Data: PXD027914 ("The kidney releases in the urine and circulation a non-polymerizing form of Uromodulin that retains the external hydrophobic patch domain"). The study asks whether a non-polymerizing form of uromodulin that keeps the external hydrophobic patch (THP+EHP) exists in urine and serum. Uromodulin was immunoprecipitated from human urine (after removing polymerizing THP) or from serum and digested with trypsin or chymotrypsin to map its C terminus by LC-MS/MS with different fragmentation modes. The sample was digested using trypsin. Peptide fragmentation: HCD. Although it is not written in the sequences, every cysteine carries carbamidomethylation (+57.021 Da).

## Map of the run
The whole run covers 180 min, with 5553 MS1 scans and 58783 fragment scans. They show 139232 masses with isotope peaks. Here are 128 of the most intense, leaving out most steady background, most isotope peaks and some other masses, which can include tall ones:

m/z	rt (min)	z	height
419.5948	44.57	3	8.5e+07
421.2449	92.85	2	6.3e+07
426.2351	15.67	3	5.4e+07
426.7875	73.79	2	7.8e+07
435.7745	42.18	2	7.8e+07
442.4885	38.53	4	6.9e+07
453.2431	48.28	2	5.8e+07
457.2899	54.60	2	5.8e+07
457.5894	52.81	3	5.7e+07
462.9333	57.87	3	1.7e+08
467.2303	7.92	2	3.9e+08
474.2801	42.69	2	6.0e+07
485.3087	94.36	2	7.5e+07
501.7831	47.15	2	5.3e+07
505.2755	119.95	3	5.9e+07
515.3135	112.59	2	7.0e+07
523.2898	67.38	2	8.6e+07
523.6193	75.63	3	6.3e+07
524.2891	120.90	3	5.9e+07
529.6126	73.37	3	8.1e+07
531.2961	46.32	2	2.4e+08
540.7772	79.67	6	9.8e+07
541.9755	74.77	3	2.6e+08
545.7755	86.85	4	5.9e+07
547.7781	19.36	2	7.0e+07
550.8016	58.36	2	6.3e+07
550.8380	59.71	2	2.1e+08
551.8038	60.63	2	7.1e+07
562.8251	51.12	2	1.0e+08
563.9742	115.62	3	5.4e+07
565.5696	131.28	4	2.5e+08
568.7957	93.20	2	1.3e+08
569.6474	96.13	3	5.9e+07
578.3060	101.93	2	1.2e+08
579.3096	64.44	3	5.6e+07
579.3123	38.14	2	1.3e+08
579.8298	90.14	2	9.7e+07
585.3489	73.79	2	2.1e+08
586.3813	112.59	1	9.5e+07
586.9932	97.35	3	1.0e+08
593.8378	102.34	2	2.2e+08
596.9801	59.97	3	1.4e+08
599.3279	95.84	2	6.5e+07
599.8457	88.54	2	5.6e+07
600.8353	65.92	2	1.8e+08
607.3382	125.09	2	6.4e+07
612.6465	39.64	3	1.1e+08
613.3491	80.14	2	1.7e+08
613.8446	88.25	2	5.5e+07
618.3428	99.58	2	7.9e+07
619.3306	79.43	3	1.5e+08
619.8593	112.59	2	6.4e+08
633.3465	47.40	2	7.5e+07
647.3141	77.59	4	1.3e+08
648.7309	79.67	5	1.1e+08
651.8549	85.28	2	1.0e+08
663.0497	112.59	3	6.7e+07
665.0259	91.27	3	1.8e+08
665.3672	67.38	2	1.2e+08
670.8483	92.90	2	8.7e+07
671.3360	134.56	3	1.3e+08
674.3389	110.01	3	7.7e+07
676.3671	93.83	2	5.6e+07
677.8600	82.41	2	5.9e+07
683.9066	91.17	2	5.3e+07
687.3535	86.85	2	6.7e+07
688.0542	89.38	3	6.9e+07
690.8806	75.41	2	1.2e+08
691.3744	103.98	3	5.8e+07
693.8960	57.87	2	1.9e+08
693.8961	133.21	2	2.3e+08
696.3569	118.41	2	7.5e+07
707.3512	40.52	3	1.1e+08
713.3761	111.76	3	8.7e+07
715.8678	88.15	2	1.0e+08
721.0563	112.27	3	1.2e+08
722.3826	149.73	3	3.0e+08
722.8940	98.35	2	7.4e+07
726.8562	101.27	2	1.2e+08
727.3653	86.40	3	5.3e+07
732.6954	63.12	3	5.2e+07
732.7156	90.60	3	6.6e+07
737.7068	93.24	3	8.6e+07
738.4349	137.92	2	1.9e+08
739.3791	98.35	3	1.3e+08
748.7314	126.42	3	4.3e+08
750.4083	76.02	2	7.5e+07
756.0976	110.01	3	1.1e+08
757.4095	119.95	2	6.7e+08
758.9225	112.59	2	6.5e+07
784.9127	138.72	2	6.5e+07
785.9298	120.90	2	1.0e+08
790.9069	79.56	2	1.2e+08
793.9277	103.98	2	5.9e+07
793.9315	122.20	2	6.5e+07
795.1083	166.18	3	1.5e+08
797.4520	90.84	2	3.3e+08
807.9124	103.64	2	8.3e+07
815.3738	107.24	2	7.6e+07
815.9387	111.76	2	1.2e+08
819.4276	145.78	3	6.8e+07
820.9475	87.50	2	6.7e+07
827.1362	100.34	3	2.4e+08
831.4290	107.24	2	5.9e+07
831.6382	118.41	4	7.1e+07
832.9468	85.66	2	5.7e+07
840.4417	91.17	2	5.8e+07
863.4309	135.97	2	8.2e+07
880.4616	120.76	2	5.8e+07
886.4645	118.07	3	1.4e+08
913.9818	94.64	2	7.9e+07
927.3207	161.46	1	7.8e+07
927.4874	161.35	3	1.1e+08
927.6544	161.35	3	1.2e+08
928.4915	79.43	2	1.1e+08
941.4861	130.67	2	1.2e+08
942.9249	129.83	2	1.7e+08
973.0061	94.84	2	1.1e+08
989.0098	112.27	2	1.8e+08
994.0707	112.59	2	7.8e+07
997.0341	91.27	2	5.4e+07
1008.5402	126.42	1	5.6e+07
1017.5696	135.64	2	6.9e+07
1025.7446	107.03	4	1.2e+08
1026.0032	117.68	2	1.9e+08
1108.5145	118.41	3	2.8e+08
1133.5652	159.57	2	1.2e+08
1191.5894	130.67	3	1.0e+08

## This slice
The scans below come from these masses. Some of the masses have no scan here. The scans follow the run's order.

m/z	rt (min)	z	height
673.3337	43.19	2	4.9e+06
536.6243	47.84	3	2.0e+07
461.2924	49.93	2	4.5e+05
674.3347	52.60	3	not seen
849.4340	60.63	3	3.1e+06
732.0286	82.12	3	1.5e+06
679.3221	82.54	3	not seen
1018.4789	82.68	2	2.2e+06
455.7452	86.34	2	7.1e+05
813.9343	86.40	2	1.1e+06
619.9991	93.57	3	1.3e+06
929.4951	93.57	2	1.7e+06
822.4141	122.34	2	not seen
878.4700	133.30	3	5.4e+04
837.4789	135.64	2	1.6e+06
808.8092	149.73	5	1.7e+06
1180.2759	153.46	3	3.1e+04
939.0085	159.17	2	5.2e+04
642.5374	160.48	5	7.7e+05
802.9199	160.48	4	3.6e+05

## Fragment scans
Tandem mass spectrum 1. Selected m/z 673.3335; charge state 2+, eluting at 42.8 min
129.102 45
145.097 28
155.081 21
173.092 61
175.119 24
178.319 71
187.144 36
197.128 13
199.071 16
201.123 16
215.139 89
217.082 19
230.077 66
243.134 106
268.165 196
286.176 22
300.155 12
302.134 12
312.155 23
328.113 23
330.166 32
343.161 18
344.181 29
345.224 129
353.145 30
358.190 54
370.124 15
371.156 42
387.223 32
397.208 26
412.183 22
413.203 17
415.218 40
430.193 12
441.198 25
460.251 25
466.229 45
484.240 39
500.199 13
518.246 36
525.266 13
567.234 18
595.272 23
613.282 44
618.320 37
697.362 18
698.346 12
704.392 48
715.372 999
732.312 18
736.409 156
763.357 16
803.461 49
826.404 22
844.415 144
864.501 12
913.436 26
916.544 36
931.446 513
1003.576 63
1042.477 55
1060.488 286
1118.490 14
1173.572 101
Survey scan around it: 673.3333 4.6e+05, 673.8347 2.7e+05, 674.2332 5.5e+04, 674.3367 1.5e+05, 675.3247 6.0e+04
Suggested sequence: ATLESEPGTDGLR, firm, 99%
Assigned peaks:
a2+ 145.10
b2-H2O+ 155.08
b2+ 173.09
y1+ 175.12
internal TL-CO 187.14
internal TL-H2O 197.13
internal ES-H2O 199.07
internal TL 215.14
internal ES 217.08
internal LE 243.13
b3-H2O+ 268.17
b3+ 286.18
internal LES-H2O 312.16
internal LES 330.17
internal TLE 344.18
y3+ 345.22
y7++ 358.19
internal SEPG 371.16
a4+ 387.22
b4-H2O+ 397.21
b4+ 415.22
y4+ 460.25
y9++ 466.23
b5-H2O+ 484.24
b6-H2O+ 613.28
y6+ 618.32
y7-H2O+ 697.36
y7-NH3+ 698.35
y7+ 715.37
y8-H2O+ 826.40
y8+ 844.42
y9-H2O+ 913.44
y9+ 931.45
y10-H2O+ 1042.48
y10+ 1060.49
y11+ 1173.57

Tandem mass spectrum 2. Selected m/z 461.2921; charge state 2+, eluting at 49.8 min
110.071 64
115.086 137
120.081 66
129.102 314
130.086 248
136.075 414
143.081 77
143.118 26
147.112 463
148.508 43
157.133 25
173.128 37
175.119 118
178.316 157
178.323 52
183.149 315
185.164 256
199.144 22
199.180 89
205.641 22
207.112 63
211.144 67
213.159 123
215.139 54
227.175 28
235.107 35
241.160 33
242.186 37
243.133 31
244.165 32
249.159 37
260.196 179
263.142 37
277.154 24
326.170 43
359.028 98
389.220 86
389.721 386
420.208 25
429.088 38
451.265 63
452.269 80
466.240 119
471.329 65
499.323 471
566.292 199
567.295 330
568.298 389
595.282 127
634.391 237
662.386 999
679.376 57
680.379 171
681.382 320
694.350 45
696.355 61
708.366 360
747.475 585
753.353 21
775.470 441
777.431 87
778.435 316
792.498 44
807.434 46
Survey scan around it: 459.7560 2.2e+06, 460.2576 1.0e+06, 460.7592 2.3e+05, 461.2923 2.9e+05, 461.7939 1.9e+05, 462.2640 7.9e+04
Suggested sequence: no confident match

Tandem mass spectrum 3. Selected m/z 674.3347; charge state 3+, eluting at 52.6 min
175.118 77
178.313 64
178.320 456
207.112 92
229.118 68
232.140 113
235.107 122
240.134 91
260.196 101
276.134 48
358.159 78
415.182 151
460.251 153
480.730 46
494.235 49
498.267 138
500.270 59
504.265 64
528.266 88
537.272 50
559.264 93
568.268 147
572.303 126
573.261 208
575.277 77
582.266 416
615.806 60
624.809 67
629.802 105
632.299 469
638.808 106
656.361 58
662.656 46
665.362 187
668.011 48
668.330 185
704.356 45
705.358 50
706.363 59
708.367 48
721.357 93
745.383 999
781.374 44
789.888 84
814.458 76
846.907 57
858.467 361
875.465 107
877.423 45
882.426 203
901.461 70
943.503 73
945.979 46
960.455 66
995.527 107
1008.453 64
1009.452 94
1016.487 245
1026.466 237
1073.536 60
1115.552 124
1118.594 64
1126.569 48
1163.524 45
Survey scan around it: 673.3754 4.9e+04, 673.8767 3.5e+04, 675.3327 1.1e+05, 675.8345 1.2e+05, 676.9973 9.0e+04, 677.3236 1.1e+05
Suggested sequence: EKANHSEVMHIIGDVEGR, firm, 99%
Assigned peaks:
y1+ 175.12
internal EV 229.12
y2+ 232.14
b2-H2O+ 240.13
y4+ 460.25
y9++ 498.27
b10-H2O++ 573.26
y5+ 575.28
b10++ 582.27
b11-H2O++ 629.80
y6+ 632.30
b11++ 638.81
p-H2O+++ 668.33
y13++ 721.36
y7+ 745.38
b14++ 781.37
y14++ 789.89
y15++ 846.91
y8+ 858.47
b8-H2O+ 877.42
y16++ 882.43
y9+ 995.53
b9-H2O+ 1008.45
b9+ 1026.47
y10+ 1126.57
b10+ 1163.52
Another precursor seems to contribute: AYVDDLTPEQAK/2 at m/z 675.33, with b2+ 235.11, y5+ 572.30, y8+ 901.46, y9+ 1016.49, y10+ 1115.55

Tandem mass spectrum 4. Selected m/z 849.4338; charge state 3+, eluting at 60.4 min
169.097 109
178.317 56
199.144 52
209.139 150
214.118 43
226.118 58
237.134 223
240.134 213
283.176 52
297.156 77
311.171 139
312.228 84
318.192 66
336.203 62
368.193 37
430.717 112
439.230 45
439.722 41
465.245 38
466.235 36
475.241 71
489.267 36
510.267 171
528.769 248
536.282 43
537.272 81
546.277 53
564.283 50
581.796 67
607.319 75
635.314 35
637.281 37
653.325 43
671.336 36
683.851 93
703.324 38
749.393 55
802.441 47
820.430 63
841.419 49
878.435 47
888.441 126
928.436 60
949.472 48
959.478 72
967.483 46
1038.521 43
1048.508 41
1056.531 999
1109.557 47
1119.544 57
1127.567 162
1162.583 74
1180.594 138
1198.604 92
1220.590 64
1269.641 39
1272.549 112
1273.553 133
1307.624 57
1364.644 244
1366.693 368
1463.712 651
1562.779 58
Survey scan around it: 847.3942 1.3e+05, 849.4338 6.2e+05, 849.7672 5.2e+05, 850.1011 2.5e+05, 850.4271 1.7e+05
Suggested sequence: AAAPQAPAAASTTAPAAAPAGQVDEAAAK, firm, 99%
Assigned peaks:
internal AP 169.10
b3+ 214.12
internal PQ 226.12
internal AAP 240.13
a4+ 283.18
internal APQ 297.16
b4+ 311.17
internal AAPQ 368.19
b5+ 439.23
internal PQAPA 465.25
y5+ 489.27
b6+ 510.27
y11++ 528.77
internal PQAPAA 536.28
y12++ 564.28
b7+ 607.32
y15++ 683.85
b9+ 749.39
b10+ 820.43
y9+ 888.44
y10+ 959.48
y11-H2O+ 1038.52
y11+ 1056.53
b13+ 1109.56
y12+ 1127.57
b14-H2O+ 1162.58
b14+ 1180.59
y13+ 1198.60
y14+ 1269.64
y15+ 1366.69
Another precursor seems to contribute: HVVGSTAMDQVLTEGR/2 at m/z 850.43, with b2+ 237.13, b3+ 336.20, y7+ 802.44, y9+ 1048.51, y10+ 1119.54, y11+ 1220.59, y12+ 1307.62, y13+ 1364.64, y14+ 1463.71, y15+ 1562.78

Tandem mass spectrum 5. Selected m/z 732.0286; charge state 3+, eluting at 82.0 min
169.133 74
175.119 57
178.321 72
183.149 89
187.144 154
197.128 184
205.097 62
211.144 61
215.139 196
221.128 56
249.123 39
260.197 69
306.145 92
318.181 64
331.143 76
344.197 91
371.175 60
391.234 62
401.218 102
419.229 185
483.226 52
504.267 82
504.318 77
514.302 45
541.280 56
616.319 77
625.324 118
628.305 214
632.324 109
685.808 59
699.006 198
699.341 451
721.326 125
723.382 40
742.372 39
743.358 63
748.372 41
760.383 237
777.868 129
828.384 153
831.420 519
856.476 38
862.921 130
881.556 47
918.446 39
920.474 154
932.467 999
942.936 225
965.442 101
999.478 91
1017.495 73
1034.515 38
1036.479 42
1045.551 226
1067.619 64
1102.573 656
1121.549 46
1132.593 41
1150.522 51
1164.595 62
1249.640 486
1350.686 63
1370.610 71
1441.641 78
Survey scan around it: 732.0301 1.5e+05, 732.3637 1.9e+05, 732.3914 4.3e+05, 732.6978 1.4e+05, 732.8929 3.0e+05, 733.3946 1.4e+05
Suggested sequence: VPLCGLIAGYNAHEAPSGPDR, firm, 99%
Assigned peaks:
a2+ 169.13
y1+ 175.12
b2+ 197.13
y6-NH3++ 306.15
internal LCG 331.14
internal PLC 371.18
y9++ 483.23
internal PLCGL 541.28
y6+ 628.31
y13++ 685.81
y20+++ 699.01
y7+ 699.34
y14++ 721.33
b14++ 748.37
y15++ 777.87
y8+ 828.38
y17++ 862.92
y18++ 942.94
y9+ 965.44
y19++ 999.48
y10+ 1036.48
y11+ 1150.52
y13+ 1370.61
y14+ 1441.64
Another precursor seems to contribute: LTFGLTAQQDEIK/2 at m/z 732.39, with b2+ 215.14, y2+ 260.20, b4+ 419.23, y4+ 504.27, y5+ 632.32, y6+ 760.38, y7+ 831.42, y8+ 932.47, y9+ 1045.55, y10+ 1102.57, y11+ 1249.64, y12+ 1350.69

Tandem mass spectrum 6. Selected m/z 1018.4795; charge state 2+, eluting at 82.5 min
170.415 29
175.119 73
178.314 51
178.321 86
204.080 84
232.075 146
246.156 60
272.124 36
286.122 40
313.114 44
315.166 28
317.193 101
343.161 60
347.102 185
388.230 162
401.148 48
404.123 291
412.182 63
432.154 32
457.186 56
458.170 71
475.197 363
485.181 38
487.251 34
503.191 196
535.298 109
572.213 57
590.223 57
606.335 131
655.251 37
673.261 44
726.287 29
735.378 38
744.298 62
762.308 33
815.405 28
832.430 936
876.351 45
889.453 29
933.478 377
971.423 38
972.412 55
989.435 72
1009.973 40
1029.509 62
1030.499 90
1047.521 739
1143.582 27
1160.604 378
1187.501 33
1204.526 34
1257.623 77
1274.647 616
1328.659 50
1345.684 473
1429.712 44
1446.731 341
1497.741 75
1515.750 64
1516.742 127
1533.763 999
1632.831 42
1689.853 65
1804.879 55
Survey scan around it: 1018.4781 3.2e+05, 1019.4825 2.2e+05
Suggested sequence: CADGVSTANLNTPEAFAAAR, firm, 99%
Assigned peaks:
y1+ 175.12
a2+ 204.08
b2+ 232.08
y2+ 246.16
internal DGV 272.12
y3+ 317.19
internal ADGV 343.16
b3+ 347.10
y4+ 388.23
b4+ 404.12
a5+ 475.20
b5-H2O+ 485.18
b5+ 503.19
y5+ 535.30
b6-H2O+ 572.21
b6+ 590.22
y6+ 606.34
b7-H2O+ 673.26
y7+ 735.38
b8-H2O+ 744.30
b8+ 762.31
y8-NH3+ 815.41
y8+ 832.43
b9+ 876.35
y9+ 933.48
b10-H2O+ 971.42
b10-NH3+ 972.41
b10+ 989.44
p-NH3++ 1009.97
y10-H2O+ 1029.51
y10-NH3+ 1030.50
y10+ 1047.52
y11-NH3+ 1143.58
y11+ 1160.60
b12-NH3+ 1187.50
b12+ 1204.53
y12-NH3+ 1257.62
y12+ 1274.65
y13-NH3+ 1328.66
y13+ 1345.68
y14-NH3+ 1429.71
y14+ 1446.73
y15-H2O+ 1515.75
y15-NH3+ 1516.74
y15+ 1533.76
y16+ 1632.83
y17+ 1689.85
y18+ 1804.88

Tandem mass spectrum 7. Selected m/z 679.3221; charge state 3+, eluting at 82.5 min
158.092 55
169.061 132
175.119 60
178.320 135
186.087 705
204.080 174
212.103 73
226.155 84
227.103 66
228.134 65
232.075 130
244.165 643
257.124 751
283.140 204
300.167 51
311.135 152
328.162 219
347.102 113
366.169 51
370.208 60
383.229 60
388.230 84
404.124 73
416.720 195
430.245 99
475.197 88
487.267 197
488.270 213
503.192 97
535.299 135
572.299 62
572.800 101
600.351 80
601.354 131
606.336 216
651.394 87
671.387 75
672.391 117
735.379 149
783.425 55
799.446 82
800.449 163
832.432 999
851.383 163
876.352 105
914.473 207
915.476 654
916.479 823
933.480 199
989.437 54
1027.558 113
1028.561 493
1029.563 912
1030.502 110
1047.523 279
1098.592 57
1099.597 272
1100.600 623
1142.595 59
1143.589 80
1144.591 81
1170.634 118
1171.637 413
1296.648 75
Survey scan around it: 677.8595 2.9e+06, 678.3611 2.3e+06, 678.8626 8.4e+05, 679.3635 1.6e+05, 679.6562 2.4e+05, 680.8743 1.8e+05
Same neutral mass as scan 6, at another charge and at about the same time. Recurring here: scan 6's y1+, y4+, y5+, y6+, y7+, y8+, y9+ and y10+.
Suggested sequence: CADGVSTANLNTPEAFAAAR, firm, 99%
Assigned peaks:
y1-NH3+ 158.09
y1+ 175.12
a2+ 204.08
b2+ 232.08
y3-NH3+ 300.17
b3+ 347.10
y4+ 388.23
b4+ 404.12
y8++ 416.72
a5+ 475.20
b5+ 503.19
y5+ 535.30
y11-NH3++ 572.30
y6+ 606.34
y7+ 735.38
y8+ 832.43
b9+ 876.35
y9-H2O+ 915.48
y9+ 933.48
b10+ 989.44
y10-NH3+ 1030.50
y10+ 1047.52
y11-H2O+ 1142.60
y11-NH3+ 1143.59
y11-NH3+ isotope 1144.59
Another precursor seems to contribute: ANAALDQAIGWPK/2 at m/z 677.86, with b2+ 186.09, y2+ 244.17, b3+ 257.12, b4+ 328.16, y3+ 430.25, y4+ 487.27, y5+ 600.35, y6+ 671.39, y7+ 799.45, y8+ 914.47, y9+ 1027.56, y10+ 1098.59

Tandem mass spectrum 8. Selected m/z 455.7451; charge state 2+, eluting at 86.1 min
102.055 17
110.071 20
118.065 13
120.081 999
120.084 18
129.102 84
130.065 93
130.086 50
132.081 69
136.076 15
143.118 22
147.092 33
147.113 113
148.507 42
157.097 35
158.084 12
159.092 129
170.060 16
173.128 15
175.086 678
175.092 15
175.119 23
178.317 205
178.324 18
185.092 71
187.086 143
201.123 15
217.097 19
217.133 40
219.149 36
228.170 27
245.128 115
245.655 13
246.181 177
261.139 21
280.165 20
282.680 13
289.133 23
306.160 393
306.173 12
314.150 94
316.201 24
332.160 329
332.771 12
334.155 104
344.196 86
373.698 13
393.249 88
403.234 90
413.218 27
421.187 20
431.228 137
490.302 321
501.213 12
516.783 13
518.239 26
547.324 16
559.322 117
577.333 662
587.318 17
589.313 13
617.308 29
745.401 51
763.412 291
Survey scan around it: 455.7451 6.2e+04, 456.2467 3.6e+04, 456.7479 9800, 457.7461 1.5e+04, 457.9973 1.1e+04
Suggested sequence: FWSPFVK, firm, 99%
Assigned peaks:
Imm-F 120.08
y1-H2O+ 129.10
y1-NH3+ 130.09
y1+ 147.11
internal SP-CO 157.10
Imm-W 159.09
internal SP 185.09
internal PF-CO 217.13
y2-H2O+ 228.17
internal PF 245.13
y4++ 245.66
y2+ 246.18
y5-H2O++ 280.17
a2+ 306.16
internal SPF-H2O 314.15
internal SPF 332.16
b2+ 334.16
internal PFV 344.20
y6-NH3++ 373.70
y3+ 393.25
b3+ 421.19
internal SPFV 431.23
y4+ 490.30
b4+ 518.24
y5-H2O+ 559.32
y5+ 577.33
y6-H2O+ 745.40
y6+ 763.41

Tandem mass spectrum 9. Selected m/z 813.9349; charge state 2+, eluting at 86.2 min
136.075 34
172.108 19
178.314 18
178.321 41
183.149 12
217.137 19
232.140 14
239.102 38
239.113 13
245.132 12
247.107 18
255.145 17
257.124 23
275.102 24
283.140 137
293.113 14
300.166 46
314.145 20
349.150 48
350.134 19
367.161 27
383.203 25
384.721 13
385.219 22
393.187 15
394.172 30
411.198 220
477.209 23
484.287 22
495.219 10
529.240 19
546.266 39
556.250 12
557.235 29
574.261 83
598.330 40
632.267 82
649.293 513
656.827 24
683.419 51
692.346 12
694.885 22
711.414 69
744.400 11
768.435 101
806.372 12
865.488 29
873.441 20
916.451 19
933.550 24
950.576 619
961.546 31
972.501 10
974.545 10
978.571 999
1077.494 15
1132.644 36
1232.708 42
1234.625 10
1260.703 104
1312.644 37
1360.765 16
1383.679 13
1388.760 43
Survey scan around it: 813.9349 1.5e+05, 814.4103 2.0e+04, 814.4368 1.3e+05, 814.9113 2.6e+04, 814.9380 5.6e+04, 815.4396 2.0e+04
Suggested sequence: RVEVNLGPIPGQQYG, firm, 99%
Assigned peaks:
Imm-Y 136.08
y2+ 239.10
internal QQ 257.12
internal PGQ 283.14
internal GQQ 314.15
y3-H2O+ 349.15
y3-NH3+ 350.13
y3+ 367.16
b7++ 384.72
b3+ 385.22
internal PGQQ 411.20
y4-H2O+ 477.21
b4+ 484.29
y4+ 495.22
internal PGQQY 574.26
b5+ 598.33
y6-NH3+ 632.27
y6+ 649.29
a6+ 683.42
b13++ 694.89
b6+ 711.41
b7+ 768.44
b8+ 865.49
y9+ 916.45
a9+ 950.58
b9-NH3+ 961.55
b9+ 978.57
b11+ 1132.64
a12+ 1232.71
b12+ 1260.70
a13+ 1360.77
b13+ 1388.76

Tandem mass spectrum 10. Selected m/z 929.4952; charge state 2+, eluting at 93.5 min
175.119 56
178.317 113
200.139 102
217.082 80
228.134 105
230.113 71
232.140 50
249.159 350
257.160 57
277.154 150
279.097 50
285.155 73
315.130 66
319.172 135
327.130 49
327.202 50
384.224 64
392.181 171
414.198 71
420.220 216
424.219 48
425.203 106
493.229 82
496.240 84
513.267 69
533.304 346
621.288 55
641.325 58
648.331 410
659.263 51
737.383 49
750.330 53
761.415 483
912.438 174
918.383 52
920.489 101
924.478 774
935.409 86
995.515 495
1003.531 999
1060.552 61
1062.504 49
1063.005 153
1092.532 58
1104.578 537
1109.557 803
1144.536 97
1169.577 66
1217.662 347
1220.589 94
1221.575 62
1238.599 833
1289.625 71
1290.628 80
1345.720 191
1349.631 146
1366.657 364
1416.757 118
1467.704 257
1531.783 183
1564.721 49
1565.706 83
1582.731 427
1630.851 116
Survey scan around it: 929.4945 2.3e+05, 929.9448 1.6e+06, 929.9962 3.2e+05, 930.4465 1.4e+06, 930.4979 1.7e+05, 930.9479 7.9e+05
Suggested sequence: QVVDAQLTPSANAQLFR, firm, 99%
Assigned peaks:
y1+ 175.12
a2+ 200.14
b2+ 228.13
internal DAQ 315.13
b3+ 327.20
internal VDAQ 414.20
b4-H2O+ 424.22
b4-NH3+ 425.20
b5-NH3+ 496.24
b5+ 513.27
b6+ 641.33
b7-NH3+ 737.38
p-H2O++ 920.49
y9+ 1003.53
y10+ 1104.58
y11+ 1217.66
y12+ 1345.72
y13+ 1416.76
y14+ 1531.78
y15+ 1630.85
Another precursor seems to contribute: LYDTQENAYLDLTSGR/2 at m/z 929.94, with y2+ 232.14, b2+ 277.15, y3+ 319.17, b3+ 392.18, y4+ 420.22, b4+ 493.23, y5+ 533.30, b5+ 621.29, y6+ 648.33, b6+ 750.33, y7+ 761.42, y8+ 924.48, b8+ 935.41, y9+ 995.52, y10+ 1109.56, y11+ 1238.60, y12+ 1366.66, y13+ 1467.70, y14+ 1582.73

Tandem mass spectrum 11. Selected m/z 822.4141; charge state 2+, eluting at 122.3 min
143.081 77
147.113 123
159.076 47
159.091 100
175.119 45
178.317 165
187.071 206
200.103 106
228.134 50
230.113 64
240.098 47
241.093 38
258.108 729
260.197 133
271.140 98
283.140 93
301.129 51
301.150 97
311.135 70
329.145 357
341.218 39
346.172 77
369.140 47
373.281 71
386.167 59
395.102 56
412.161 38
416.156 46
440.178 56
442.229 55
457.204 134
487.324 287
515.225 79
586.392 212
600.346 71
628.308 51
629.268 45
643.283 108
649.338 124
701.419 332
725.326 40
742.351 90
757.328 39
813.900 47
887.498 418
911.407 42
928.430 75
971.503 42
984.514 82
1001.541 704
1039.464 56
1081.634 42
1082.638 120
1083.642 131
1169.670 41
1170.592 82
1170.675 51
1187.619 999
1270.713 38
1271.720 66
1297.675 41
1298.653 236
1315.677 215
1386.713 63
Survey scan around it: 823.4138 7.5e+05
Suggested sequence: ADAAQWNWDVNLIK, firm, 99%
Assigned peaks:
internal AA 143.08
y1+ 147.11
a2+ 159.08
Imm-W 159.09
b2+ 187.07
internal AQ 200.10
internal NL 228.13
a3+ 230.11
b3-H2O+ 240.10
b3+ 258.11
y2+ 260.20
internal AAQ 271.14
internal WN 301.13
a4+ 301.15
b4-H2O+ 311.14
b4+ 329.15
internal NLI 341.22
y3+ 373.28
internal DAAQ 386.17
internal NWD 416.16
b5-NH3+ 440.18
internal DVNL 442.23
b5+ 457.20
y4+ 487.32
internal NWDV 515.23
y5+ 586.39
b6+ 643.28
y10-H2O++ 649.34
y6+ 701.42
b7+ 757.33
p-NH3++ 813.90
y7+ 887.50
y8-NH3+ 984.51
y8+ 1001.54
y9-NH3+ 1170.59
y9+ 1187.62
y10-H2O+ 1297.68
y10-NH3+ 1298.65
y10+ 1315.68
y11+ 1386.71

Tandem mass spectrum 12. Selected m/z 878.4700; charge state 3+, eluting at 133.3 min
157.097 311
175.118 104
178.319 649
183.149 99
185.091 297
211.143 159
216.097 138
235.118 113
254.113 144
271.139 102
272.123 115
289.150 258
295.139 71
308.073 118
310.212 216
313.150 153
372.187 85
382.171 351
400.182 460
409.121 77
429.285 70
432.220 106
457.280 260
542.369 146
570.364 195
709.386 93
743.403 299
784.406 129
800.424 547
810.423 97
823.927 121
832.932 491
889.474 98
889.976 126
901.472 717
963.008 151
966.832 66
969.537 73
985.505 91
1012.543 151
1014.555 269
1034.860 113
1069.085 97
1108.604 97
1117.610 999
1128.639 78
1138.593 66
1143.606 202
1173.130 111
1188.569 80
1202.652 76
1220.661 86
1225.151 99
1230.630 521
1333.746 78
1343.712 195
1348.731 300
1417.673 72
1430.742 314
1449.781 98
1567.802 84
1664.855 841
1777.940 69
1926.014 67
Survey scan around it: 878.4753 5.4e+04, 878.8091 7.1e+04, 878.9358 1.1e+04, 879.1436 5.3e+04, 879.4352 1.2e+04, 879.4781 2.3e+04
Suggested sequence: SPSQPLVFLPHSLSEITGPTIGAER, firm, 99%
Assigned peaks:
a2+ 157.10
y1+ 175.12
internal PL-CO 183.15
b2+ 185.09
internal PL 211.14
internal SQ 216.10
internal PH 235.12
b3-H2O+ 254.11
b3+ 272.12
internal PSQ-H2O 295.14
internal PLV 310.21
internal PSQ 313.15
a4+ 372.19
b4-H2O+ 382.17
b4+ 400.18
y4+ 432.22
internal PLVF 457.28
internal PLVFL 570.36
b7+ 709.39
y7+ 743.40
y15++ 784.41
y8+ 800.42
b15++ 810.42
y16-H2O++ 823.93
y16++ 832.93
y17++ 889.47
y17++ isotope 889.98
y9+ 901.47
y18++ 963.01
b9+ 969.54
y19++ 1012.54
y10+ 1014.56
y20++ 1069.09
y21-H2O++ 1108.60
y21++ 1117.61
y11+ 1143.61
y22-NH3++ 1173.13
y23++ 1225.15
y12+ 1230.63
y13+ 1343.71
y14+ 1430.74
y15+ 1567.80
y16+ 1664.86
y17+ 1777.94

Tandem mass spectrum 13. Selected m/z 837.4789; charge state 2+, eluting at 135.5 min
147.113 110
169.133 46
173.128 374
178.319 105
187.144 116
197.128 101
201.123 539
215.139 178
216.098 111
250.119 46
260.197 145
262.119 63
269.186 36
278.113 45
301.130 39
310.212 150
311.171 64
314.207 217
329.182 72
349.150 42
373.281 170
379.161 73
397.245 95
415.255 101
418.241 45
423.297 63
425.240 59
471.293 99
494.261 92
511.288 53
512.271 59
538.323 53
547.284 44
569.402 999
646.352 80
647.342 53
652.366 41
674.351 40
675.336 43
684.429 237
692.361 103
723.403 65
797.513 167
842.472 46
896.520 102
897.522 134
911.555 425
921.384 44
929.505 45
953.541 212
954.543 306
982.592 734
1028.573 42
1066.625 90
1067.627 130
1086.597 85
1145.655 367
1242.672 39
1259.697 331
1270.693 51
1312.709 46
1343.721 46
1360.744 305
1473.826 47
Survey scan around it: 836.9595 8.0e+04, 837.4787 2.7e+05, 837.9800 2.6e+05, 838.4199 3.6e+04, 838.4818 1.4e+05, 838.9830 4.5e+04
Suggested sequence: SLLTNYANLDPVLLK, firm, 99%
Assigned peaks:
y1+ 147.11
internal PV-CO 169.13
a2+ 173.13
internal LT-CO 187.14
internal PV 197.13
b2+ 201.12
internal LT 215.14
internal TN 216.10
internal NY-CO 250.12
y2+ 260.20
internal NY 278.11
internal PVL 310.21
internal LTN-H2O 311.17
b3+ 314.21
internal LTN 329.18
internal NYA 349.15
y3+ 373.28
internal TNY 379.16
b4-H2O+ 397.25
b4+ 415.26
internal PVLL 423.30
internal LDPV 425.24
b5-H2O+ 511.29
b5-NH3+ 512.27
y5+ 569.40
b6-H2O+ 674.35
b6-NH3+ 675.34
y6+ 684.43
b6+ 692.36
y7+ 797.51
y8+ 911.56
y9+ 982.59
y10+ 1145.66
y11-NH3+ 1242.67
y11+ 1259.70
y12-NH3+ 1343.72
y12+ 1360.74
y13+ 1473.83
Another precursor seems to contribute: YHQGFSSNVMTTGGEVHLAMAFNPSHLEIVSPVVEGSVR/5 at m/z 837.61, with b2+ 301.13, y4+ 418.24, y5+ 547.28, y6+ 646.35, y8+ 842.47, b8+ 921.38, y9+ 929.51, y10+ 1028.57, y12+ 1270.69

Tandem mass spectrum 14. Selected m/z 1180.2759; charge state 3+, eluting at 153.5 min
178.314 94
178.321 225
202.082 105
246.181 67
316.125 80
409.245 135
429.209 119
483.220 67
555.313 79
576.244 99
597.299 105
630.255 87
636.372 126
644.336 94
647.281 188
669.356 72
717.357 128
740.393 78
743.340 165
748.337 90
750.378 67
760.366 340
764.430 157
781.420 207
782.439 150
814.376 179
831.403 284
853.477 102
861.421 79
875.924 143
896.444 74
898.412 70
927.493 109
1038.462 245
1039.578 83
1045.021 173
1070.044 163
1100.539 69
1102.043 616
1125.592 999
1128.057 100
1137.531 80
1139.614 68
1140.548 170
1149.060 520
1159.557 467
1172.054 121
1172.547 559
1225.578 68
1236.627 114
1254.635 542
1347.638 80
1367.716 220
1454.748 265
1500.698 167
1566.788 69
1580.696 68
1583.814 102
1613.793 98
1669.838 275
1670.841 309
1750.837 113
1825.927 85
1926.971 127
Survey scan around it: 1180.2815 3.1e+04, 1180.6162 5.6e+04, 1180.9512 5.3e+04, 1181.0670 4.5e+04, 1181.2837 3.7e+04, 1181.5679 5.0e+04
Suggested sequence: NSNIM[Oxidation]AIAPTATIANITGVSQSIEPTYQNLYVK, firm, 99%
Assigned peaks:
b2+ 202.08
y2+ 246.18
b3+ 316.13
y3+ 409.25
b4+ 429.21
internal PTATIA 555.31
b5+ 576.24
b6-NH3+ 630.26
y5+ 636.37
b6+ 647.28
internal PTYQNL 717.36
b7-NH3+ 743.34
b7+ 760.37
y6+ 764.43
b8-NH3+ 814.38
b8+ 831.40
y7+ 927.49
b11+ 1100.54
y9+ 1125.59
y10-H2O+ 1236.63
y10+ 1254.64
y11+ 1367.72
y12+ 1454.75
y14+ 1669.84
y14+ isotope 1670.84
y16+ 1825.93
y17+ 1926.97

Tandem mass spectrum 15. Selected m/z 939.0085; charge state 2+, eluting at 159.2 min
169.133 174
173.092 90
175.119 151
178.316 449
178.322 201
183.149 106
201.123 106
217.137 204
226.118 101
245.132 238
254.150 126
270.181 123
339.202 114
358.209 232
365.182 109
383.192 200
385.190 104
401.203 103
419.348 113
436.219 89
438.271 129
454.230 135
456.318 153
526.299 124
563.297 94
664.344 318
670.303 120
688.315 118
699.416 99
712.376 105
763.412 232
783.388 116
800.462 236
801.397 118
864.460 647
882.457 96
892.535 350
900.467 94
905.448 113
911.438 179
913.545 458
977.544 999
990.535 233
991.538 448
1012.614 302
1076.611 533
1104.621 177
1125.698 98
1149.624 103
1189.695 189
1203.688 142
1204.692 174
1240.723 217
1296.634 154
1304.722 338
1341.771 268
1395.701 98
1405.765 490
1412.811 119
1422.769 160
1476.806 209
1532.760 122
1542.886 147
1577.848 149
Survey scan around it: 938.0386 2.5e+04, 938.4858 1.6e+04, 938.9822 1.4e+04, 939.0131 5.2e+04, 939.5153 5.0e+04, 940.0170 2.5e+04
Suggested sequence: EGITATDLVLTVTQM[Oxidation]LR, firm, 99%
Assigned peaks:
internal TA 173.09
y1+ 175.12
internal TV 201.12
b4-H2O+ 383.19
b4+ 401.20
b5-H2O+ 454.23
y4+ 563.30
y5+ 664.34
b7-H2O+ 670.30
b7+ 688.32
y6-CH4SO+ 699.42
y6+ 763.41
b8-H2O+ 783.39
y7-CH4SO+ 800.46
b8+ 801.40
y7+ 864.46
b9-H2O+ 882.46
b9+ 900.47
y8-CH4SO+ 913.55
y8+ 977.54
y9-CH4SO+ 1012.61
y9+ 1076.61
y10-CH4SO+ 1125.70
y10+ 1189.70
y11-CH4SO+ 1240.72
y11+ 1304.72
y12-CH4SO+ 1341.77
y12+ 1405.77
y13-CH4SO+ 1412.81
y13+ 1476.81
y14+ 1577.85

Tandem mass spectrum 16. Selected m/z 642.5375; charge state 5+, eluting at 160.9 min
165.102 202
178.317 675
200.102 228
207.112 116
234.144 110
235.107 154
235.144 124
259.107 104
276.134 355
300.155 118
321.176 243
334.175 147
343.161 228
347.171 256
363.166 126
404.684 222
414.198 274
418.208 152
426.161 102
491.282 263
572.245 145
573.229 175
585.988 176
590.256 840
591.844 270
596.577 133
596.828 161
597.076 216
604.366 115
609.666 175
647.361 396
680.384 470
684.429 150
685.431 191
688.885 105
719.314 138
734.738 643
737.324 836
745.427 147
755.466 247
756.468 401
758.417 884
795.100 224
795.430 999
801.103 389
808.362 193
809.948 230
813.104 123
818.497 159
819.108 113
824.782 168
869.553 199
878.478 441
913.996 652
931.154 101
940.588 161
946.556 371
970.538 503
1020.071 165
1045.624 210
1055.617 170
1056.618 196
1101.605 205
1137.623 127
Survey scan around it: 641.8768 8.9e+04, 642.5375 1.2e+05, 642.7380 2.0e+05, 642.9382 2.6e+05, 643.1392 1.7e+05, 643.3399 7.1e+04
Suggested sequence: FQAAGDFAQAYVIAHEIGHHVQTLLGISSK, firm, 99%
Assigned peaks:
internal QA 200.10
internal AY-CO 207.11
y2+ 234.14
internal AY 235.11
b2-NH3+ 259.11
b2+ 276.13
internal EIG 300.16
y3+ 321.18
internal AYV 334.18
b3+ 347.17
internal QAY 363.17
b4+ 418.21
y5+ 491.28
b6-H2O+ 572.25
b6-NH3+ 573.23
y16+++ 585.99
b6+ 590.26
y11++ 591.84
y6+ 604.37
y17+++ 609.67
y18+++ 647.36
y19+++ 680.38
y13++ 688.89
b7-H2O+ 719.31
y20+++ 734.74
b7+ 737.32
y14++ 745.43
y21+++ 758.42
y22+++ 801.10
b8+ 808.36
y15++ 809.95
y8+ 818.50
y23+++ 824.78
y16++ 878.48
y17++ 914.00
y26+++ 931.15
y9+ 946.56
y18++ 970.54
y19++ 1020.07
y10+ 1045.62
y20++ 1101.61

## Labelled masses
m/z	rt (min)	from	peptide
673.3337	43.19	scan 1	ATLESEPGTDGLR
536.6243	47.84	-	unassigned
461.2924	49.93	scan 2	unassigned
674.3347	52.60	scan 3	EKANHSEVMHIIGDVEGR
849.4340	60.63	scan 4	AAAPQAPAAASTTAPAAAPAGQVDEAAAK
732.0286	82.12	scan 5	VPLCGLIAGYNAHEAPSGPDR
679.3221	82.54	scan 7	CADGVSTANLNTPEAFAAAR
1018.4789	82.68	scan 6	CADGVSTANLNTPEAFAAAR
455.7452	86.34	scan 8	FWSPFVK
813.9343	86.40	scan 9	RVEVNLGPIPGQQYG
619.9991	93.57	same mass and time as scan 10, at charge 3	QVVDAQLTPSANAQLFR
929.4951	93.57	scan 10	QVVDAQLTPSANAQLFR
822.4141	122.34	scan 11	ADAAQWNWDVNLIK
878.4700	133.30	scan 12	SPSQPLVFLPHSLSEITGPTIGAER
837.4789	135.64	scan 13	SLLTNYANLDPVLLK
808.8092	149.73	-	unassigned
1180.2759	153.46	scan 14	NSNIM[Oxidation]AIAPTATIANITGVSQSIEPTYQNLYVK
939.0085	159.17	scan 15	EGITATDLVLTVTQM[Oxidation]LR
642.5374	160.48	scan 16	FQAAGDFAQAYVIAHEIGHHVQTLLGISSK
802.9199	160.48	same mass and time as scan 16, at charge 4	FQAAGDFAQAYVIAHEIGHHVQTLLGISSK